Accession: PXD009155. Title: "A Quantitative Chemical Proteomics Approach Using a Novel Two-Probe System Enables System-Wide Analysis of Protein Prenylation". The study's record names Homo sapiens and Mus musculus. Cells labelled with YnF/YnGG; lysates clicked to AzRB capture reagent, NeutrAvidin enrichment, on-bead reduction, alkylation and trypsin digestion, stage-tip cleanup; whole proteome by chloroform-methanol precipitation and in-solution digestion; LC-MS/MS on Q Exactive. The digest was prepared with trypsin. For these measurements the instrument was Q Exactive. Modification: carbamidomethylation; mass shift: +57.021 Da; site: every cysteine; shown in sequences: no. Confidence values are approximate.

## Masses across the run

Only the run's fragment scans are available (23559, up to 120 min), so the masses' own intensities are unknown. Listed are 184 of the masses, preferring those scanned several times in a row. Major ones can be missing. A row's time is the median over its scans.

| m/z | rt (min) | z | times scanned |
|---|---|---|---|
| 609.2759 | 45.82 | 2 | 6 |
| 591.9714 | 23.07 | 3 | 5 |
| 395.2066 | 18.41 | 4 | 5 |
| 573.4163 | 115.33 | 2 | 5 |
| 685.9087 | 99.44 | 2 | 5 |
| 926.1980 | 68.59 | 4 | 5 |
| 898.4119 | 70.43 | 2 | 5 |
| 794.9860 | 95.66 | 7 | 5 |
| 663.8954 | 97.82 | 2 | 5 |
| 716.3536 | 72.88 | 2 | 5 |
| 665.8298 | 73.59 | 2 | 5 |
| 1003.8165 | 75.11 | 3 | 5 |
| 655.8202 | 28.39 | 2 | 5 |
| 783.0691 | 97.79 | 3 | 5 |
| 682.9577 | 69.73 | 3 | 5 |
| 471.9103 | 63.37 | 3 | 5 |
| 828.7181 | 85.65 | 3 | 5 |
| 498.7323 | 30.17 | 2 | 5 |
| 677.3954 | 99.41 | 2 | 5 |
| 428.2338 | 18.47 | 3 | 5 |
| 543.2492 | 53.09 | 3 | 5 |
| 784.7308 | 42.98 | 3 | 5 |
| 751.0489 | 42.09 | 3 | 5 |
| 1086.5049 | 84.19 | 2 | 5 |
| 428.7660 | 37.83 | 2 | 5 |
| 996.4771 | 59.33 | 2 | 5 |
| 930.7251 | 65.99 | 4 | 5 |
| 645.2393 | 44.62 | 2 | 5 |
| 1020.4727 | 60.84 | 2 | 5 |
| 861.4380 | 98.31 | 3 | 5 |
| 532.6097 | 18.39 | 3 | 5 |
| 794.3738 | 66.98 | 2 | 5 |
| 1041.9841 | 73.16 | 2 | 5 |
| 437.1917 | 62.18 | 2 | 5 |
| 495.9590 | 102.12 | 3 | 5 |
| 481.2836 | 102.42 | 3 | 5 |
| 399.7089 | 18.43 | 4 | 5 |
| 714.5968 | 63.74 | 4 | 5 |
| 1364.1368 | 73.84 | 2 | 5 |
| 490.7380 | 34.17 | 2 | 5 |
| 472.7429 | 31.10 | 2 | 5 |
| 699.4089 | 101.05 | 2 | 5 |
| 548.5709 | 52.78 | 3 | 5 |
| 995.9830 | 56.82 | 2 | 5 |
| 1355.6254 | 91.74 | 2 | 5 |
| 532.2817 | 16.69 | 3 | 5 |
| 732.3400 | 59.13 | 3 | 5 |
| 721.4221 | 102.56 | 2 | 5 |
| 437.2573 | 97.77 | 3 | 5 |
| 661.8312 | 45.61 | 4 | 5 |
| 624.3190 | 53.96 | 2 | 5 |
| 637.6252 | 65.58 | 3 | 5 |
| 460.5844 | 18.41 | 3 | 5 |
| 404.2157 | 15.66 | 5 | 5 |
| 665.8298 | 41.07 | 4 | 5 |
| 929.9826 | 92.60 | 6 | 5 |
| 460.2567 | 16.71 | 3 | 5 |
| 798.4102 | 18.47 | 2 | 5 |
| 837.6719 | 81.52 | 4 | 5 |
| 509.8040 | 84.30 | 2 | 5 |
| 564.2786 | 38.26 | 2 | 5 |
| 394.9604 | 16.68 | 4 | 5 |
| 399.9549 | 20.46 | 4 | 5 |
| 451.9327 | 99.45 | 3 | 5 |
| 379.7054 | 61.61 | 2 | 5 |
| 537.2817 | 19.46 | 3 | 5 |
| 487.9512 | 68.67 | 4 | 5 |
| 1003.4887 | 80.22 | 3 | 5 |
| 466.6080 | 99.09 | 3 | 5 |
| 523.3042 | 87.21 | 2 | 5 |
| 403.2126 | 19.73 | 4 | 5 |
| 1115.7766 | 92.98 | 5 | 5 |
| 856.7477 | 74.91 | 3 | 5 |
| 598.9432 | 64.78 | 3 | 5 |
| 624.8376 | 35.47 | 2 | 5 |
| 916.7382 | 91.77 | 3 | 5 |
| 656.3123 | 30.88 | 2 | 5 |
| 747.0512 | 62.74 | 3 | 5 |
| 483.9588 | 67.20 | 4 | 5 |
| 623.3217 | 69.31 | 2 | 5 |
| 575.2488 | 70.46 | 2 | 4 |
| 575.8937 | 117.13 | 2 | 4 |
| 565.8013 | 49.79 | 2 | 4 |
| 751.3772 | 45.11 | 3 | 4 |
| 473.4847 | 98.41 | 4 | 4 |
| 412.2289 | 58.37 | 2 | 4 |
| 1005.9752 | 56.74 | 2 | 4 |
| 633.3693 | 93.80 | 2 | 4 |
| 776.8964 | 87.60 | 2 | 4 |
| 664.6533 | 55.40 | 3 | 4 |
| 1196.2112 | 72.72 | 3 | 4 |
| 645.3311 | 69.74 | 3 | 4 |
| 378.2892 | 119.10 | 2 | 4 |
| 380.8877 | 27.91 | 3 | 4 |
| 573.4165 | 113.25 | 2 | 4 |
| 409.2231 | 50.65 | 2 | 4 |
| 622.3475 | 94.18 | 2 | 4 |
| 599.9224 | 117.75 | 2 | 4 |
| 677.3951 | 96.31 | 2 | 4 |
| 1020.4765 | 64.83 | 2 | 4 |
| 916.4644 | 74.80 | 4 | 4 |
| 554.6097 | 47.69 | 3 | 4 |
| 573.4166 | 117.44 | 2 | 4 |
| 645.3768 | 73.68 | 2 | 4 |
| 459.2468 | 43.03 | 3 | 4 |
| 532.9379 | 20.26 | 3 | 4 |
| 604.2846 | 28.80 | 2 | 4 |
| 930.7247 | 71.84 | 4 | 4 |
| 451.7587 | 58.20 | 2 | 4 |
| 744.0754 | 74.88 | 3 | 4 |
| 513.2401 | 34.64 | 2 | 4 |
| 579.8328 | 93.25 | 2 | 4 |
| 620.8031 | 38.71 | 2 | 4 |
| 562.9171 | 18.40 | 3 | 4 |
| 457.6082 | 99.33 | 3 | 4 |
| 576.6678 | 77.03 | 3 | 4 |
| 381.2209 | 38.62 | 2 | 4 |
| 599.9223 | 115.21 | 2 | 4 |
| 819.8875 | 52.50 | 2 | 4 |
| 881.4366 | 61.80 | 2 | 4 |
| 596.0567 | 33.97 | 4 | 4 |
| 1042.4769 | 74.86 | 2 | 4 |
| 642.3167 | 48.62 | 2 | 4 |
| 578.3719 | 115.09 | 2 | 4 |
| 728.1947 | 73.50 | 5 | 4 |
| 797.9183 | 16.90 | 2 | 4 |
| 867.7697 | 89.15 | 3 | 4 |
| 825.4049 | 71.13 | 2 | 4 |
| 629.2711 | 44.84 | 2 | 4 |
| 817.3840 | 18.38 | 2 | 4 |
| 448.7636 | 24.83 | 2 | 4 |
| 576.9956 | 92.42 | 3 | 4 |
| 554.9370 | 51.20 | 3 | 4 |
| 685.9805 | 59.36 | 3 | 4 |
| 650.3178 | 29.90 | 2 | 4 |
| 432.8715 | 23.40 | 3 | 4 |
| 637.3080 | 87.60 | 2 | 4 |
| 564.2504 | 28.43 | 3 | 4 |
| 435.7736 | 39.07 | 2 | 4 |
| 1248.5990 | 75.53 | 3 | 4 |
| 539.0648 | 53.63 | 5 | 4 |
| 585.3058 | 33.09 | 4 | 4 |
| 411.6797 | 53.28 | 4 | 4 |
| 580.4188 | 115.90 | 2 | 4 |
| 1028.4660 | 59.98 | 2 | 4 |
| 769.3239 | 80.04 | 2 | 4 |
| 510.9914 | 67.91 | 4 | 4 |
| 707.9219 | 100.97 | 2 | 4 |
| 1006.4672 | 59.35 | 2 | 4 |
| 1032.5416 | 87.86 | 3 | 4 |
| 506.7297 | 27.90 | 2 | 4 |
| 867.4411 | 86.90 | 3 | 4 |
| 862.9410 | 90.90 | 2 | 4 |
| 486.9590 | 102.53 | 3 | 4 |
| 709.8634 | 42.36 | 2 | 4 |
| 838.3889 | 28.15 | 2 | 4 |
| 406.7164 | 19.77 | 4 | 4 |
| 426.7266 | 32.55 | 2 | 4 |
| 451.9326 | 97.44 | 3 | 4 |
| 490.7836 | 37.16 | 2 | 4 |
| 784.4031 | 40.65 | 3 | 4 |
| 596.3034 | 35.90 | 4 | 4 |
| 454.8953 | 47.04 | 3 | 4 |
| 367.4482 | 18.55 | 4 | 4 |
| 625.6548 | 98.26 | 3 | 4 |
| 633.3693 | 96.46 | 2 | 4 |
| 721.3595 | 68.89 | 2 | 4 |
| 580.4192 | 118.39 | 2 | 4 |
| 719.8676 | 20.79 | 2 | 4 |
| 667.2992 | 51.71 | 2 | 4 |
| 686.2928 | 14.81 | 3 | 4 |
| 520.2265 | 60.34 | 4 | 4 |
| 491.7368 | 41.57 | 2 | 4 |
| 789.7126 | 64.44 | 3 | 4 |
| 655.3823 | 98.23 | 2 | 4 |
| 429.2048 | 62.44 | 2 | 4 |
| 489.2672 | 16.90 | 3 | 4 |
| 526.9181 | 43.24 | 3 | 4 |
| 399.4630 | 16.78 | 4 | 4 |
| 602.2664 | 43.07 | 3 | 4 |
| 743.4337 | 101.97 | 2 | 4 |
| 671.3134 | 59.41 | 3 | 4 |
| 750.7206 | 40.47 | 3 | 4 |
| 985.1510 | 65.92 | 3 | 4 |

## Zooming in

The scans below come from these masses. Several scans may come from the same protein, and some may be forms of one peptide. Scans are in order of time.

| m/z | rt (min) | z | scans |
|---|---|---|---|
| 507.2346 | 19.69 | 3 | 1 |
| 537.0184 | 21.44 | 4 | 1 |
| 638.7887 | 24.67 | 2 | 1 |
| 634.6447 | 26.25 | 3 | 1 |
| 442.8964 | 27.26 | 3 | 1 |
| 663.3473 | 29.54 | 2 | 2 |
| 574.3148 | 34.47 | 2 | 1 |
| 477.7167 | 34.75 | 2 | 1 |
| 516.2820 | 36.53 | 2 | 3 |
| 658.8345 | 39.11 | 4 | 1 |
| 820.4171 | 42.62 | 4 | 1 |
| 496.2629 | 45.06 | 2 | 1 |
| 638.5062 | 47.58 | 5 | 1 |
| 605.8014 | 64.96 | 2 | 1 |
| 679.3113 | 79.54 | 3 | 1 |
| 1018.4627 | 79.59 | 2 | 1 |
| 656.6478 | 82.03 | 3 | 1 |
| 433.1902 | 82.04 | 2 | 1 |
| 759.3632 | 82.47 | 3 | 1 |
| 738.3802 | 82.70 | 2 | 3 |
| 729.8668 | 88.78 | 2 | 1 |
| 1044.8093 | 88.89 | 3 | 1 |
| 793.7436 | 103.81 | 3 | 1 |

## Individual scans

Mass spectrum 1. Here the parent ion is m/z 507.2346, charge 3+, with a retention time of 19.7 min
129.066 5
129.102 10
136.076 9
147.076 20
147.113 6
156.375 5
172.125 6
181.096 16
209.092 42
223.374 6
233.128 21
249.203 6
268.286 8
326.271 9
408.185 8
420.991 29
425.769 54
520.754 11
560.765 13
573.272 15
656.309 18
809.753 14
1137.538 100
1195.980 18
Leading candidate: (-17.03)-QPSSPYEDKDKDK
Probability: 0.90
Peak identities: {"y1-H2O": 129.102, "imm Y": 136.076, "y1": 147.113, "a2": 181.096, "b2": 209.092, "y8++": 520.754, "y9-NH3++": 560.765, "y11++": 656.309, "y9": 1137.538}

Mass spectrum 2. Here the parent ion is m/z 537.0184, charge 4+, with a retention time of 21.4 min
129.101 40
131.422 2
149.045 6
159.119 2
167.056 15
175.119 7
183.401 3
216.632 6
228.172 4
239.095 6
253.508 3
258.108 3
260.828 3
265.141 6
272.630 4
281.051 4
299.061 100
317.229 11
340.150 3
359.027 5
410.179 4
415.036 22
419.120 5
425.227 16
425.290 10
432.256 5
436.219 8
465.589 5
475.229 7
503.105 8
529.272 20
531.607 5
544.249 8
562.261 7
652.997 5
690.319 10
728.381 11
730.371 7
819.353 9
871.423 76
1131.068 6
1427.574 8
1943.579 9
Leading candidate: SRSGSSQELDVKPSASPQER
Probability: 0.90
Peak identities: {"y1": 175.119, "y4++": 265.141, "b6-H2O++": 272.630, "b8++": 410.179, "y8++": 436.219, "b5": 475.229, "y4": 529.272, "b6-H2O": 544.249, "b6": 562.261, "b7": 690.319, "y13++": 728.381, "b8": 819.353, "y8": 871.423}

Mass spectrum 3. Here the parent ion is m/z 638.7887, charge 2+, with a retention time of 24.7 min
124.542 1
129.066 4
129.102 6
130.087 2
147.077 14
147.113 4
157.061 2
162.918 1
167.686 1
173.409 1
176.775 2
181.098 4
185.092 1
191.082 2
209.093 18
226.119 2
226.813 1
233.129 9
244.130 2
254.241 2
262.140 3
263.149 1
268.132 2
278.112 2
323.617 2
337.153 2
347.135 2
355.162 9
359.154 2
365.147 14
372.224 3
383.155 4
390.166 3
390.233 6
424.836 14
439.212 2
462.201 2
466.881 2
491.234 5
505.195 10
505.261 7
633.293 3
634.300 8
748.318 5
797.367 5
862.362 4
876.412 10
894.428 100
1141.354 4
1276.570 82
Compared with scan 1, the neutral mass is about 243.12 Da lighter. The peaks in common include that scan's b2 and y1. Moved by the same mass: that scan's y9 to 894.428 (y7 here).
Leading candidate: (-17.03)-QPSSPYEDKDK
Probability: 0.99
Peak identities: {"y1-H2O": 129.102, "y1-NH3": 130.087, "y1": 147.113, "a2": 181.098, "internal PS": 185.092, "b2-H2O": 191.082, "b2": 209.093, "y2-H2O": 244.130, "y2": 262.140, "a3": 268.132, "b3-H2O": 278.112, "a4": 355.162, "internal DKD": 359.154, "b4-H2O": 365.147, "y3-H2O": 372.224, "b4": 383.155, "internal PYE": 390.166, "y3": 390.233, "b5-H2O": 462.201, "y8++": 491.234, "internal PYED": 505.195, "y4": 505.261, "y5": 634.300, "internal PYEDKD": 748.318, "y6": 797.367, "y7-H2O": 876.412, "y7": 894.428, "precursor": 1276.570}

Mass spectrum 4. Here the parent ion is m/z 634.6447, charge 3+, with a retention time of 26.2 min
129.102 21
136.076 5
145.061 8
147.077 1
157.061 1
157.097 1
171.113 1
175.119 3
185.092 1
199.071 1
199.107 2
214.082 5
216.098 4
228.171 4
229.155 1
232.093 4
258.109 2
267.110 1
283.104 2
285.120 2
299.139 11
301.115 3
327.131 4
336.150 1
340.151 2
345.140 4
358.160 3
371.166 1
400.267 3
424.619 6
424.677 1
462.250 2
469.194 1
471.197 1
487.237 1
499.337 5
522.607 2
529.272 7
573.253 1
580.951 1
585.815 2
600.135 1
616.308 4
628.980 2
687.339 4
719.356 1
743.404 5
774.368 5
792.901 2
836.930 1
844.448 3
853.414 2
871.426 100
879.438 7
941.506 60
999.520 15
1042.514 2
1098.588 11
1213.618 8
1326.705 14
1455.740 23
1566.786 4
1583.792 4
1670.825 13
Against scan 2, the neutral mass is about 243.13 Da lighter. Shared peaks include scan 2's y1, y4 and y8. Shifted by that mass: that scan's b5 to 232.093 (b3 here).
Leading candidate: SGSSQELDVKPSASPQER
Probability: 0.99
Peak identities: {"b2": 145.061, "internal PS-CO": 157.097, "y1": 175.119, "internal PS": 185.092, "b3-H2O": 214.082, "internal SQ": 216.098, "internal VK": 228.171, "b3": 232.093, "internal QE": 258.109, "b4-H2O": 301.115, "internal SQE-H2O": 327.131, "internal ELD-H2O": 340.151, "internal SQE": 345.140, "internal ELD": 358.160, "y4": 529.272, "y5": 616.308, "precursor-NH3+++": 628.980, "y6": 687.339, "y13-H2O++": 719.356, "y7": 774.368, "y8-H2O": 853.414, "y8": 871.426, "y16++": 879.438, "y9": 999.520, "y10": 1098.588, "y11": 1213.618, "y12": 1326.705, "y13": 1455.740, "y14-NH3": 1566.786, "y14": 1583.792, "y15": 1670.825}

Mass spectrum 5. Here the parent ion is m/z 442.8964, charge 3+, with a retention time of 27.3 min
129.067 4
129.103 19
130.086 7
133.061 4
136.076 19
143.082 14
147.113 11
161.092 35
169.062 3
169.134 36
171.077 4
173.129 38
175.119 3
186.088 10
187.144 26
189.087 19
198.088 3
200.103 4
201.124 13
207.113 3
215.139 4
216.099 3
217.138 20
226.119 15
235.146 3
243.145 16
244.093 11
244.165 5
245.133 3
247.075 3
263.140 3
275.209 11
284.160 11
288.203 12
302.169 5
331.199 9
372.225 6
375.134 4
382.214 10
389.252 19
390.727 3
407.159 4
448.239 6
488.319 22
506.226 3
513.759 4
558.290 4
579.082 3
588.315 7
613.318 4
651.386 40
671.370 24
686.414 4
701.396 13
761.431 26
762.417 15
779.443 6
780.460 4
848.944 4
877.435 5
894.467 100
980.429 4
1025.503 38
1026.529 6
Leading candidate: TSLMN(+0.98)QYVNKK
Probability: 0.99
Peak identities: {"y1-H2O": 129.103, "y1-NH3": 130.086, "imm Y": 136.076, "y1": 147.113, "a2": 161.092, "b2-H2O": 171.077, "internal SL-CO": 173.129, "b2": 189.087, "internal SL": 201.124, "internal N(+0.98)Q-CO": 216.099, "internal LM-CO": 217.138, "internal YV-CO": 235.146, "internal NK": 243.145, "internal N(+0.98)Q": 244.093, "internal LM": 245.133, "internal MN(+0.98)": 247.075, "internal YV": 263.140, "y2": 275.209, "b3-H2O": 284.160, "b3": 302.169, "y3-NH3": 372.225, "internal MN(+0.98)Q": 375.134, "y3": 389.252, "internal N(+0.98)QY": 407.159, "y4": 488.319, "internal N(+0.98)QYV": 506.226, "y10++": 613.318, "y5": 651.386, "y6-NH3": 762.417, "y6": 779.443, "y7-NH3": 877.435, "y7": 894.467, "y8": 1025.503}

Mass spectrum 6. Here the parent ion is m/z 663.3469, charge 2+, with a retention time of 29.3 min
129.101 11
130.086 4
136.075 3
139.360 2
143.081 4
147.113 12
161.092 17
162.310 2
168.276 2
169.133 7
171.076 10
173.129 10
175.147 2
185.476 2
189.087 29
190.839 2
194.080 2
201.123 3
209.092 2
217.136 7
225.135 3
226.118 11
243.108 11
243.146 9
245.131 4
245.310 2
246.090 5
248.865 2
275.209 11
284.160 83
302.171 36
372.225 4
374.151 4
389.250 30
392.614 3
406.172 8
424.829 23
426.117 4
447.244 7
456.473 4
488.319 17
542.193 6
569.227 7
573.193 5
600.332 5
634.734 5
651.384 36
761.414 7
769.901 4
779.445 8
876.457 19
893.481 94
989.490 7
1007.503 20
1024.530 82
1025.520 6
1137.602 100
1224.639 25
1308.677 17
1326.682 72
Relative to scan 5, this peptide measures about 0.99 Da lighter. Shared peaks include scan 5's b2, b3, y1, y2, y3, y4, y5 and y6. Shifted by that mass: scan 5's y7 to 893.481, y8 to 1024.530.
Leading candidate: TSLMNQYVNKK
Probability: 0.99
Peak identities: {"y1-H2O": 129.101, "y1-NH3": 130.086, "imm Y": 136.075, "y1": 147.113, "a2": 161.092, "b2-H2O": 171.076, "internal SL-CO": 173.129, "b2": 189.087, "internal SL": 201.123, "internal LM-CO": 217.136, "internal NQ": 243.108, "internal NK": 243.146, "internal LM": 245.131, "internal MN": 246.090, "y2": 275.209, "b3-H2O": 284.160, "b3": 302.171, "y3-NH3": 372.225, "internal MNQ": 374.151, "y3": 389.250, "internal NQY": 406.172, "y7++": 447.244, "y4": 488.319, "y5": 651.384, "y6": 779.445, "y7-NH3": 876.457, "y7": 893.481, "y8-NH3": 1007.503, "y8": 1024.530, "y9": 1137.602, "y10": 1224.639}

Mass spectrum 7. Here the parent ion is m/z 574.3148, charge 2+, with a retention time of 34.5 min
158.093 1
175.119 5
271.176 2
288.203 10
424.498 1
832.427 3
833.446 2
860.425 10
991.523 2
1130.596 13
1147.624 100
Leading candidate: RGEFIQEIR
Probability: 0.90
Peak identities: {"y1-NH3": 158.093, "y1": 175.119, "y2-NH3": 271.176, "y2": 288.203, "a7": 832.427, "b7": 860.425, "y8": 991.523, "precursor": 1147.624}

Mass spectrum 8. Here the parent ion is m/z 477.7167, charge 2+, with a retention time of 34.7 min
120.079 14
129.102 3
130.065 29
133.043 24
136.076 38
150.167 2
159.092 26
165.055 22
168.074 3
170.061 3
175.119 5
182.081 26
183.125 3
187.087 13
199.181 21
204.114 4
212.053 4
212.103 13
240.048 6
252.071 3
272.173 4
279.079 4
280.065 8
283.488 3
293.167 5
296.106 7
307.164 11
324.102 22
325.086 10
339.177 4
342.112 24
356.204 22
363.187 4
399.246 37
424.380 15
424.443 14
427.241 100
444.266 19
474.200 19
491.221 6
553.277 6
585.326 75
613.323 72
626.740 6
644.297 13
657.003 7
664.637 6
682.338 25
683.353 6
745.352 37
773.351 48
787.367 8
Leading candidate: RAQAWCY
Probability: 0.90
Peak identities: {"imm C(cam)": 133.043, "imm Y": 136.076, "imm W": 159.092, "y1": 182.081, "b5++": 307.164, "y2-H2O": 324.102, "b3-NH3": 339.177, "y2": 342.112, "b3": 356.204, "a4": 399.246, "b4": 427.241, "a5": 585.326, "b5": 613.323, "a6": 745.352, "b6": 773.351}

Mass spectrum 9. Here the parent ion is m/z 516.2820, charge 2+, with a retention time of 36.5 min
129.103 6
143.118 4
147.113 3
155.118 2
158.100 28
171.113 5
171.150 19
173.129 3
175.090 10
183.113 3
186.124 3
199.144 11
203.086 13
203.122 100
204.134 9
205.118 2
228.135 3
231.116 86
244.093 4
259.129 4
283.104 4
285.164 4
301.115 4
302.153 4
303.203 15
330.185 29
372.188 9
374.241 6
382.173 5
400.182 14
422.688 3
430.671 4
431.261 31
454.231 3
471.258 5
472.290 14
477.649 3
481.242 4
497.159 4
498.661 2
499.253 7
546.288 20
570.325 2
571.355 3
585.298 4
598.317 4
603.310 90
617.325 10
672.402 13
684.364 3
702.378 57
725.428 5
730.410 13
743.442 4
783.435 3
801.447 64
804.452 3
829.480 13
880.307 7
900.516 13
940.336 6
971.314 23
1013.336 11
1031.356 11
Leading candidate: MAVLNEQVK
Probability: 0.90
Peak identities: {"y1-H2O": 129.103, "y1": 147.113, "a2": 175.090, "b2": 203.086, "b3": 302.153, "y3": 374.241, "y5": 617.325, "y6": 730.410, "y7": 829.480, "y8": 900.516}

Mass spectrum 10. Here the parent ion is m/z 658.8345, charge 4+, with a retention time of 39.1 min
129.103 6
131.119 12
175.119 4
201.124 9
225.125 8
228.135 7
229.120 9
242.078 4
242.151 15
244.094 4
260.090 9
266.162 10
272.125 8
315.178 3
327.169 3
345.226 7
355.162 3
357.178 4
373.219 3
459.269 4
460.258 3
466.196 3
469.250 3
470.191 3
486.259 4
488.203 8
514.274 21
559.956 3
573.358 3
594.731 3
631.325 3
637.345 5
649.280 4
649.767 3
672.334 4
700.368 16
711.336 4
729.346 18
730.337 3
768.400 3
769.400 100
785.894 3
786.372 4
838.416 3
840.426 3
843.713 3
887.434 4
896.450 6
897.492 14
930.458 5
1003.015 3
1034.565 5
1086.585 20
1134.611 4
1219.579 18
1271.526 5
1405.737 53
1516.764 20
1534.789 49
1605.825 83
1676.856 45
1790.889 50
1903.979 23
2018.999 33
Leading candidate: IQDGSLDLNAAESGVQHKPSAPQGGR
Probability: 0.99
Peak identities: {"y1": 175.119, "internal SL": 201.124, "b2-NH3": 225.125, "internal LN": 228.135, "internal LD": 229.120, "internal DGS-H2O": 242.078, "b2": 242.151, "internal QD": 244.094, "internal DGS": 260.090, "internal HK": 266.162, "internal AAE": 272.125, "b3": 357.178, "y14+++": 469.250, "y5": 514.274, "y7": 672.334, "b7-H2O": 711.336, "b7": 729.346, "y8": 769.400, "y25+++": 840.426, "y18-NH3++": 887.434, "y9": 897.492, "y10": 1034.565, "y14": 1405.737, "y15-H2O": 1516.764, "y15": 1534.789, "y16": 1605.825, "y17": 1676.856, "y18": 1790.889, "y19": 1903.979, "y20": 2018.999}

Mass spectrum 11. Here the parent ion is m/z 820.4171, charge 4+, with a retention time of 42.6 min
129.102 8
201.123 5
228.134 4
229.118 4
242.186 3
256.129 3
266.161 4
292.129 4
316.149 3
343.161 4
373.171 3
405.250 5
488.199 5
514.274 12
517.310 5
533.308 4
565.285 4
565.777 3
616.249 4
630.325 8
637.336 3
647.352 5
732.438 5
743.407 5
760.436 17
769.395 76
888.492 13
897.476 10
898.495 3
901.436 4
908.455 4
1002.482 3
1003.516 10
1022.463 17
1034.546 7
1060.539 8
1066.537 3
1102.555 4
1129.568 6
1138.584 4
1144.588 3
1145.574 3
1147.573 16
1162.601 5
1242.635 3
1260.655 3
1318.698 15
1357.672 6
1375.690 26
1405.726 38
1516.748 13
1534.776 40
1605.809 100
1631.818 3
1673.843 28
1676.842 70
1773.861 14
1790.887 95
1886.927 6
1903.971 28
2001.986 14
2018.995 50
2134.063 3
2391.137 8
Compared with scan 10, this peptide measures about 646.33 Da heavier. The peaks in common include scan 10's y10, y14, y15, y16, y17, y18, y19 and y20. Moved by the same mass: scan 10's b2 to 888.492 (b7 here), b3 to 1003.516 (b8 here), b7 to 1375.690 (b12 here).
Leading candidate: KIYQNIQDGSLDLNAAESGVQHKPSAPQGGR
Probability: 0.99
Peak identities: {"internal SL": 201.123, "internal NI": 228.134, "internal LD": 229.118, "b2": 242.186, "internal PSA": 256.129, "internal HK": 266.161, "internal YQ": 292.129, "internal SLD": 316.149, "internal DLN": 343.161, "internal DGSL": 373.171, "b3": 405.250, "y5": 514.274, "b4": 533.308, "b10-H2O++": 565.285, "b10-NH3++": 565.777, "b5-NH3": 630.325, "b5": 647.352, "a6": 732.438, "b6-NH3": 743.407, "b6": 760.436, "y8": 769.395, "b7": 888.492, "b8": 1003.516, "y10": 1034.546, "b9": 1060.539, "y21++": 1066.537, "b10-H2O": 1129.568, "y23++": 1138.584, "y11-H2O": 1144.588, "y11-NH3": 1145.574, "b10": 1147.573, "y11": 1162.601, "b11-H2O": 1242.635, "b11": 1260.655, "y13": 1318.698, "b12-H2O": 1357.672, "b12": 1375.690, "y14": 1405.726, "y15-H2O": 1516.748, "y15": 1534.776, "y16": 1605.809, "b15": 1673.843, "y17": 1676.842, "y18-NH3": 1773.861, "y18": 1790.887, "y19-NH3": 1886.927, "y19": 1903.971, "y20-NH3": 2001.986, "y20": 2018.995, "y24": 2391.137}

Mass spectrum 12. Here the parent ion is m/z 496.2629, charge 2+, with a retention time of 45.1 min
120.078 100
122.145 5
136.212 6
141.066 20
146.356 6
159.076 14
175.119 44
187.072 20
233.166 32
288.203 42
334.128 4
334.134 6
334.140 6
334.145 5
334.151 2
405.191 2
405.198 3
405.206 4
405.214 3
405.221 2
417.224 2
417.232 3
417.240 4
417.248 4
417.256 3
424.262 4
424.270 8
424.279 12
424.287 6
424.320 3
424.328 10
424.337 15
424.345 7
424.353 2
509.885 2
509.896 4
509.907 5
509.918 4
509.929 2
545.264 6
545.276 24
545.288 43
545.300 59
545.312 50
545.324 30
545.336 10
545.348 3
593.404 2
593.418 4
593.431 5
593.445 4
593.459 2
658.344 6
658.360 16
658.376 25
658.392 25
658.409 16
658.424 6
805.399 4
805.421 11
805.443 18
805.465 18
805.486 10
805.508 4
Leading candidate: GEFIQEIR
Probability: 0.99
Peak identities: {"imm F": 120.078, "a2": 159.076, "y1": 175.119, "b2": 187.072, "y2": 288.203, "b3": 334.140, "y3": 417.248, "y4": 545.300, "y5": 658.392, "y6": 805.465}

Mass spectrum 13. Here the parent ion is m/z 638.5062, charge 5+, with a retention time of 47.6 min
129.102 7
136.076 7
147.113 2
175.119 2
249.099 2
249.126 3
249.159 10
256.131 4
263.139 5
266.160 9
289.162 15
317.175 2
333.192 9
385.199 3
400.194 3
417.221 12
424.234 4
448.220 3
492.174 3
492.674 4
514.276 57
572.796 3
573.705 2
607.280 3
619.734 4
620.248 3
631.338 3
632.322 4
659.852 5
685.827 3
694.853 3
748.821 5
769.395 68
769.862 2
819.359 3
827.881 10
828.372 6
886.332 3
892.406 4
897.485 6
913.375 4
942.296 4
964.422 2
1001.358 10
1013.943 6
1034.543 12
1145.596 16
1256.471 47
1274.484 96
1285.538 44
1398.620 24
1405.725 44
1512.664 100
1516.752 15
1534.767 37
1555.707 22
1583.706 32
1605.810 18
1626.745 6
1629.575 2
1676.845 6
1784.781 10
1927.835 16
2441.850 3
Compared with scan 11, this peptide measures about 90.14 Da lighter. Shared peaks include that scan's y5, y8, y10, y14, y15, y16 and y17. Shifted by that mass: scan 11's b8 to 913.375 (b7 here), b12 to 1285.538 (b11 here), b15 to 1583.706 (b14 here).
Leading candidate: IYQNIQDGSLDLNAAESGVQHKPSAPQGGR with a calcium ion in place of two protons (+37.947 Da) (unlocalised)
Probability: 0.90
Peak identities: {"imm Y": 136.076, "y1": 175.119, "y5-NH3++": 249.126, "a2": 249.159, "internal PSA": 256.131, "internal HK": 266.160, "y3": 289.162, "y8++": 385.199, "y4-NH3": 400.194, "y4": 417.221, "y5": 514.276, "y11-H2O++": 572.796, "y12++": 631.338, "y13++": 659.852, "y14-NH3++": 694.853, "y8": 769.395, "b25+++": 892.406, "y9": 897.485, "b7": 913.375, "y10": 1034.543, "y11-NH3": 1145.596, "b11": 1285.538, "b12": 1398.620, "y14": 1405.725, "b13": 1512.664, "y15-H2O": 1516.752, "y15": 1534.767, "a14": 1555.707, "b14": 1583.706, "y16": 1605.810, "y17": 1676.845, "b18": 1927.835}

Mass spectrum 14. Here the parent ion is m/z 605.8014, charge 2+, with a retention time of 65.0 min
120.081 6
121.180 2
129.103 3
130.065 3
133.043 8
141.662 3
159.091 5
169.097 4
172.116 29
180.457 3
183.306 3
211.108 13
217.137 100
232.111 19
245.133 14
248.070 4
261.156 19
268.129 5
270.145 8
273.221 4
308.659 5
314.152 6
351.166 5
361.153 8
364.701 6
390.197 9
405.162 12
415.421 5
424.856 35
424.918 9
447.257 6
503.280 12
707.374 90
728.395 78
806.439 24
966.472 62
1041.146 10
Leading candidate: MICVGFLEGGK
Probability: 0.99
Peak identities: {"imm F": 120.081, "y1-H2O": 129.103, "imm C(cam)": 133.043, "a2": 217.137, "b2": 245.133, "y3": 261.156, "y4": 390.197, "b3": 405.162, "y5": 503.280, "y7": 707.374, "y8": 806.439, "y9": 966.472}

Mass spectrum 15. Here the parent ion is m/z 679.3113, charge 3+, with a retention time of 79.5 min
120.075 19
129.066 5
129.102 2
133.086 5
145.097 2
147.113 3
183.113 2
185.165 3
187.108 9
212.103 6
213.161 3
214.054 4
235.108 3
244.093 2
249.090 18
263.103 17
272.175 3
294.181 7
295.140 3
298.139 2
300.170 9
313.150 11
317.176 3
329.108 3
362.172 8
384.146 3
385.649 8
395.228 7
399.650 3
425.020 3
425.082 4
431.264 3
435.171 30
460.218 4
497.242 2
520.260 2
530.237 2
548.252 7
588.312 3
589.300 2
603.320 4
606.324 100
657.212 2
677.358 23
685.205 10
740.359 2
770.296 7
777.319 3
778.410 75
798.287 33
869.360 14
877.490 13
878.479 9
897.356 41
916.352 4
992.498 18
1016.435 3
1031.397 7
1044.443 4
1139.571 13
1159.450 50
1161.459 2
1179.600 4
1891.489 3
Leading candidate: GADCCVLVFDVTAPNTFK, carrying a sodium ion in place of a proton (+21.982 Da) at an undetermined site
Probability: 0.90
Peak identities: {"b2": 129.066, "y1-H2O": 129.102, "y1": 147.113, "internal VL-CO": 185.165, "internal PN": 212.103, "internal VL": 213.161, "internal FD-CO": 235.108, "internal FD": 263.103, "y2": 294.181, "internal PNT-H2O": 295.140, "internal PNT": 313.150, "internal VFD": 362.172, "y3": 395.228, "internal PNTF": 460.218, "y5-H2O": 588.312, "y5-NH3": 589.300, "y5": 606.324, "a6": 657.212, "y6": 677.358, "b6": 685.205, "a7": 770.296, "y7": 778.410, "b7": 798.287, "a8": 869.360, "b8": 897.356, "y9": 992.498, "y10": 1139.571, "b10": 1159.450}

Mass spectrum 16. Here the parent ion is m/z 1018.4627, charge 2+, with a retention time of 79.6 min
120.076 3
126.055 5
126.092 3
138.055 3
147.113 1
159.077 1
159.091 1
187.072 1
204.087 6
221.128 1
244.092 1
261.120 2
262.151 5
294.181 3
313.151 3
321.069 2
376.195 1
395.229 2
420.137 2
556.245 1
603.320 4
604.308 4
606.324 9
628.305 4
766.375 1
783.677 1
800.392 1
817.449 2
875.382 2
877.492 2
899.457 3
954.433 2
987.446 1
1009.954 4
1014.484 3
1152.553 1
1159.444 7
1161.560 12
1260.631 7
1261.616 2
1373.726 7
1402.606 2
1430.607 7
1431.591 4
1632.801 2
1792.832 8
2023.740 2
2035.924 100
Same neutral mass as scan 15, in a different charge state and at about the same time. A modification may sit on another residue here, which would move the fragments between the two sites. Recurring here: that scan's b10, y1, y2, y3 and y5.
Leading candidate: GADCCVLVFDVTAPNTFK plus a sodium ion in place of a proton (+21.982 Da), site not determined
Probability: 0.90
Peak identities: {"y1": 147.113, "b3": 244.092, "y2": 294.181, "internal PNT": 313.151, "y3": 395.229, "internal CCV": 420.137, "y5": 606.324, "b8": 875.382, "y16++": 954.433, "precursor-NH3++": 1009.954, "y9": 1014.484, "b10": 1159.444, "y10": 1161.560, "y11": 1260.631, "a13": 1402.606, "b13": 1430.607, "y14": 1632.801, "y15": 1792.832, "precursor": 2035.924}

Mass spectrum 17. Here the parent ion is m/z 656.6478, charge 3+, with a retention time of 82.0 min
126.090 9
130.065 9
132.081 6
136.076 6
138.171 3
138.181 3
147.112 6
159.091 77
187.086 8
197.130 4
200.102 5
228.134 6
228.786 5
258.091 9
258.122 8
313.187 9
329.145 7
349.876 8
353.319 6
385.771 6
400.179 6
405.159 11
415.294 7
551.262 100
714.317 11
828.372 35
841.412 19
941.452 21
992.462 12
Leading candidate: QLAQEAEAWLNYPCFK
Probability: 0.90
Peak identities: {"imm Y": 136.076, "y1": 147.112, "imm W": 159.091, "internal AQ": 200.102, "internal LN": 228.134, "internal PC": 258.091, "internal AW": 258.122, "b3": 313.187, "internal AQE": 329.145, "internal AQEA": 400.179, "internal PCF": 405.159, "y4": 551.262, "y5": 714.317, "y6": 828.372, "b8": 841.412, "y7": 941.452}

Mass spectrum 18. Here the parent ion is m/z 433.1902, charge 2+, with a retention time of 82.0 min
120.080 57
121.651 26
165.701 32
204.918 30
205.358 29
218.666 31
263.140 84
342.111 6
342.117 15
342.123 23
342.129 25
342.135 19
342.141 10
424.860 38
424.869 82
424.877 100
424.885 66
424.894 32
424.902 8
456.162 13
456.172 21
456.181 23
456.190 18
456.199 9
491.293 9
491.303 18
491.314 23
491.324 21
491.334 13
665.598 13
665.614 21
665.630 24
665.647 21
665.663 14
Leading candidate: DPENFPF
Probability: 0.90
Peak identities: {"imm F": 120.080, "y2": 263.140, "b3": 342.129, "b4": 456.172}

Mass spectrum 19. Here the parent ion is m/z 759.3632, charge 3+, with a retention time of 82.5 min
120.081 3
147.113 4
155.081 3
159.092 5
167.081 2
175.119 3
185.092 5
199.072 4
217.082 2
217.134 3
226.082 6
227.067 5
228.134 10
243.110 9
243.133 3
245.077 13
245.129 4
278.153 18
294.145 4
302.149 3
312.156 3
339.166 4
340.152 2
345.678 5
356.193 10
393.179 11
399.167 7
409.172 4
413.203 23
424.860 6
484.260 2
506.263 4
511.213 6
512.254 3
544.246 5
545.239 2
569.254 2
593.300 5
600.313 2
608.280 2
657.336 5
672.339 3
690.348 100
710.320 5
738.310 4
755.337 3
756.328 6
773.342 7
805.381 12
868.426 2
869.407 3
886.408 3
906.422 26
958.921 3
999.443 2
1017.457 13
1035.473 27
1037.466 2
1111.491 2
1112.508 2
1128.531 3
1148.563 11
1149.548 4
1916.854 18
Leading candidate: EDLNGPFLNQLETDPSLDMK
Probability: 0.99
Peak identities: {"imm F": 120.081, "y1": 147.113, "internal GP": 155.081, "internal PS-H2O": 167.081, "internal PS": 185.092, "a2": 217.082, "internal PF-CO": 217.134, "b2-H2O": 227.067, "internal LN": 228.134, "internal NQ": 243.110, "internal LE": 243.133, "b2": 245.077, "internal PF": 245.129, "y2": 278.153, "internal GPF": 302.149, "b3-H2O": 340.152, "y6++": 345.678, "internal LNQ": 356.193, "y3": 393.179, "internal DPSL": 413.203, "y4": 506.263, "b5-H2O": 511.213, "internal PSLDM": 544.246, "y5": 593.300, "internal PFLNQ": 600.313, "y6-H2O": 672.339, "y6": 690.348, "b7-H2O": 755.337, "b7-NH3": 756.328, "b7": 773.342, "y7": 805.381, "b8-H2O": 868.426, "b8-NH3": 869.407, "y8": 906.422, "y9-H2O": 1017.457, "y9": 1035.473, "b10-NH3": 1111.491, "b10": 1128.531, "y10": 1148.563}

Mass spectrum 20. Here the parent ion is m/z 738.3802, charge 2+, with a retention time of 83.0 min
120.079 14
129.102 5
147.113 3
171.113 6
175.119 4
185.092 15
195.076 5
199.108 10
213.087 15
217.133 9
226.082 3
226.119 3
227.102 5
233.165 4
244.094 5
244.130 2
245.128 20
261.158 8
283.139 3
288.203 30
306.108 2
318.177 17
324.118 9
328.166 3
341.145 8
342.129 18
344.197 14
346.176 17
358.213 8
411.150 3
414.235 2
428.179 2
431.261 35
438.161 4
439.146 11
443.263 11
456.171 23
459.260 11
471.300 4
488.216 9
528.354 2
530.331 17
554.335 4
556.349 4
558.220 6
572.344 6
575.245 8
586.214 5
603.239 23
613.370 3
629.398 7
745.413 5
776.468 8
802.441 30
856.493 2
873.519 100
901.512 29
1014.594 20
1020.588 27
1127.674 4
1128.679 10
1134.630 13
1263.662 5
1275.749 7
Compared with scan 18, this peptide measures about 610.38 Da heavier. Recurring here: that scan's b3 and b4. Shifted by that mass: that scan's y2 to 873.519 (y8 here).
Leading candidate: DPENFPFVVLGNK
Probability: 0.99
Peak identities: {"imm F": 120.079, "y1-H2O": 129.102, "y1": 147.113, "internal LG": 171.113, "a2": 185.092, "b2-H2O": 195.076, "b2": 213.087, "internal FP-CO": 217.133, "internal EN-H2O": 226.082, "internal PE": 227.102, "internal EN": 244.094, "y2-NH3": 244.130, "internal FP": 245.128, "y2": 261.158, "y3": 318.177, "b3-H2O": 324.118, "internal PEN": 341.145, "b3": 342.129, "internal PFV": 344.197, "y4-NH3": 414.235, "a4": 428.179, "y4": 431.261, "b4-H2O": 438.161, "b4-NH3": 439.146, "internal PFVV": 443.263, "b4": 456.171, "internal PENF": 488.216, "y5": 530.331, "internal PFVVL": 556.349, "a5": 575.245, "b5-NH3": 586.214, "b5": 603.239, "internal PFVVLG": 613.370, "y6": 629.398, "y7": 776.468, "y8-NH3": 856.493, "y8": 873.519, "y9": 1020.588, "y10": 1134.630, "y11": 1263.662}
Probably co-isolated: TPFLLVGTQIDLR (2+, m/z 736.93): y1 175.119, b2 199.108, y2 288.203, b3 346.176, b4 459.260, b5 572.344, y7 802.441, y8 901.512, y9 1014.594, y10 1127.674

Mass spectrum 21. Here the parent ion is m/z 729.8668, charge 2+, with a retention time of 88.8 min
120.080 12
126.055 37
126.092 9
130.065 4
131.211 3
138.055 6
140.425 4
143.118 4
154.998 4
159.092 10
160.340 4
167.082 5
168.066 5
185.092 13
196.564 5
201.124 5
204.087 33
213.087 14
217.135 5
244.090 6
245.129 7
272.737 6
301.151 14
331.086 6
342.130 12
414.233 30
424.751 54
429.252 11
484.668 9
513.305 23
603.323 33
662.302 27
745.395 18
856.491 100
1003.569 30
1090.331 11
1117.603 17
Compared with scan 20, the neutral mass is about 17.03 Da lighter. The peaks in common include scan 20's b2 and b3. Shifted by that mass: that scan's y3 to 301.151, y4 to 414.233, y5 to 513.305, y8 to 856.491, y9 to 1003.569.
Leading candidate: DPENFPFVVLGN(-17.03)K
Probability: 0.75
Peak identities: {"imm F": 120.080, "a2": 185.092, "b2": 213.087, "internal FP-CO": 217.135, "internal FP": 245.129, "y3": 301.151, "b3": 342.130, "y4": 414.233, "y5": 513.305, "y8": 856.491, "y9": 1003.569, "y10": 1117.603}

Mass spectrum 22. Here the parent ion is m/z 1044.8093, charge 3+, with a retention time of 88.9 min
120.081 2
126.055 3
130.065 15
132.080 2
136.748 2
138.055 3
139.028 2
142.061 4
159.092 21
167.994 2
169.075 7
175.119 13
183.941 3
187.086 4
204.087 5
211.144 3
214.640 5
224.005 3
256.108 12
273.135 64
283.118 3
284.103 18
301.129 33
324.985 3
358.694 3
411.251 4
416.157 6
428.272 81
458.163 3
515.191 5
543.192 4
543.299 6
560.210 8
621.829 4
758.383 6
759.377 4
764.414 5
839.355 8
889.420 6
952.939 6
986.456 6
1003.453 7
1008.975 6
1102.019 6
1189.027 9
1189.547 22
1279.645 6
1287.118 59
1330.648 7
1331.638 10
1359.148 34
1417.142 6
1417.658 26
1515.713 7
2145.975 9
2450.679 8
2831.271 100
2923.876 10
Leading candidate: NWDGSPVSSWILLAESNSADDETDDPRR
Probability: 0.90
Peak identities: {"imm W": 159.092, "y1": 175.119, "y3++": 214.640, "a2": 273.135, "b2-H2O": 283.118, "b2-NH3": 284.103, "b2": 301.129, "y3-NH3": 411.251, "b3": 416.157, "y3": 428.272, "b5-NH3": 543.192, "y4": 543.299, "b5": 560.210, "y6": 759.377, "y15++": 839.355, "y8": 1003.453, "y18++": 1008.975, "y19++": 1102.019, "y21++": 1189.027, "y23++": 1287.118, "y24++": 1330.648, "y25++": 1359.148}

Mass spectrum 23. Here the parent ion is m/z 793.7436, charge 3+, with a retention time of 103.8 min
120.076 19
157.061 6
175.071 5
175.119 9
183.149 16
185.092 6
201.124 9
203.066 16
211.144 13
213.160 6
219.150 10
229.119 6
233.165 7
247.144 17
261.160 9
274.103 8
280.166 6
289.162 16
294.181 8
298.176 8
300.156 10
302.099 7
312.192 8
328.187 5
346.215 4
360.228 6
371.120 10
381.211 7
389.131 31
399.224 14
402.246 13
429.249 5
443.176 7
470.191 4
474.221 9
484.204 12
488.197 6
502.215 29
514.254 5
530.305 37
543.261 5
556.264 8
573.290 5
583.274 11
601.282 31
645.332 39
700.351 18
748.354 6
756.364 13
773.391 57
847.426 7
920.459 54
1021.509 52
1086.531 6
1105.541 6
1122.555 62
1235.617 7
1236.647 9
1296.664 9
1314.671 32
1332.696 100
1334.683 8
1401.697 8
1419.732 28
Leading candidate: SDADLVVFLSPLTTFQDQLNR
Probability: 0.99
Peak identities: {"a2": 175.071, "y1": 175.119, "internal PL-CO": 183.149, "internal SP": 185.092, "internal LS": 201.124, "b2": 203.066, "internal PL": 211.144, "internal LV": 213.160, "internal VF-CO": 219.150, "internal DL": 229.119, "internal FL-CO": 233.165, "internal VF": 247.144, "internal FL": 261.160, "b3": 274.103, "internal LSP-H2O": 280.166, "y2": 289.162, "internal PLT-H2O": 294.181, "internal LSP": 298.176, "internal ADL": 300.156, "internal DAD": 302.099, "internal PLT": 312.192, "internal DLV": 328.187, "internal VVF": 346.215, "internal VFL": 360.228, "b4-H2O": 371.120, "b4": 389.131, "internal ADLV": 399.224, "y3": 402.246, "a5": 474.221, "b5-H2O": 484.204, "b5": 502.215, "y4": 530.305, "a6": 573.290, "b6-H2O": 583.274, "b6": 601.282, "y5": 645.332, "b7": 700.351, "y6-NH3": 756.364, "y6": 773.391, "b8": 847.426, "y7": 920.459, "y8": 1021.509, "y9": 1122.555, "y11-H2O": 1314.671, "y11": 1332.696, "y12": 1419.732}

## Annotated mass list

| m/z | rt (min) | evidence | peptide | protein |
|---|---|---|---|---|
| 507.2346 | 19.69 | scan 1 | (-17.03)-QPSSPYEDKDKDK | SRRM2 |
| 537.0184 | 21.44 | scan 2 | SRSGSSQELDVKPSASPQER | SRRM2 |
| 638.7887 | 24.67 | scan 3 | (-17.03)-QPSSPYEDKDK | SRRM2 |
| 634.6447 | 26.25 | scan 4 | SGSSQELDVKPSASPQER | SRRM2 |
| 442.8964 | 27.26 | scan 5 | TSLMN(+0.98)QYVNKK | RAB7A |
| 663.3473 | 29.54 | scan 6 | TSLMNQYVNKK | RAB7A |
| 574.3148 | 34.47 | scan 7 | RGEFIQEIR | OAS1 |
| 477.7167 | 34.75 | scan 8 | RAQAWCY | RAB7A |
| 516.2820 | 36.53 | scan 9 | MAVLNEQVK | NASP |
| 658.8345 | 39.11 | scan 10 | IQDGSLDLNAAESGVQHKPSAPQGGR | RAB14 |
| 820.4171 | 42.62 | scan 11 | KIYQNIQDGSLDLNAAESGVQHKPSAPQGGR | RAB14 |
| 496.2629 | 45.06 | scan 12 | GEFIQEIR | OAS1 |
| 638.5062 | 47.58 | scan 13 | IYQNIQDGSLDLNAAESGVQHKPSAPQGGR with a calcium ion in place of two protons (+37.947 Da); the site is not settled | RAB14 |
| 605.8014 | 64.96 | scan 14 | MICVGFLEGGK | Trypsin (P00761) of Sus scrofa (or a close relative), a contaminant |
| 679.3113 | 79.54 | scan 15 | GADCCVLVFDVTAPNTFK plus a sodium ion in place of a proton (+21.982 Da), site not determined | RAB7A |
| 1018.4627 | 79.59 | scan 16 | GADCCVLVFDVTAPNTFK plus a sodium ion in place of a proton (+21.982 Da), site not determined | RAB7A |
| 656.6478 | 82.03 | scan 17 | QLAQEAEAWLNYPCFK | OAS1 |
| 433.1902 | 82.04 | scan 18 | DPENFPF | RAB7A |
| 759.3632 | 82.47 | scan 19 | EDLNGPFLNQLETDPSLDMK | SRRM2 |
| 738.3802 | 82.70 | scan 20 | DPENFPFVVLGNK | RAB7A |
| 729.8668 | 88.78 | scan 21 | DPENFPFVVLGN(-17.03)K (uncertain) | RAB7A, if the peptide is right |
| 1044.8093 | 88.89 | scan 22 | NWDGSPVSSWILLAESNSADDETDDPRR | OAS1 |
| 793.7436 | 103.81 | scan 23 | SDADLVVFLSPLTTFQDQLNR | OAS1 |

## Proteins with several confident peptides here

- Scans 1, 2, 3, 4 and 19: 5 peptides of Serine/arginine repetitive matrix protein 2 (SRRM2, Q9UQ35). These scans cover residues 330-342, 1353-1372 and 1537-1556 of its 2752 residues.
- Scans 5, 6, 8, 15, 16, 18 and 20: 5 peptides of Ras-related protein Rab-7a (RAB7A, P51149). These scans cover residues 22-32, 80-97, 114-126 and 138-144 of its 207 residues. Scan 21 may belong here too.
- Scans 7, 12, 17, 22 and 23: 5 peptides of 2'-5'-oligoadenylate synthase 1 (OAS1, P00973). These scans cover residues 74-103 and 318-361 of its 400 residues.
- Scans 10, 11 and 13: 3 peptides of Ras-related protein Rab-14 (RAB14, P61106). These scans cover residues 171-201 of its 215 residues.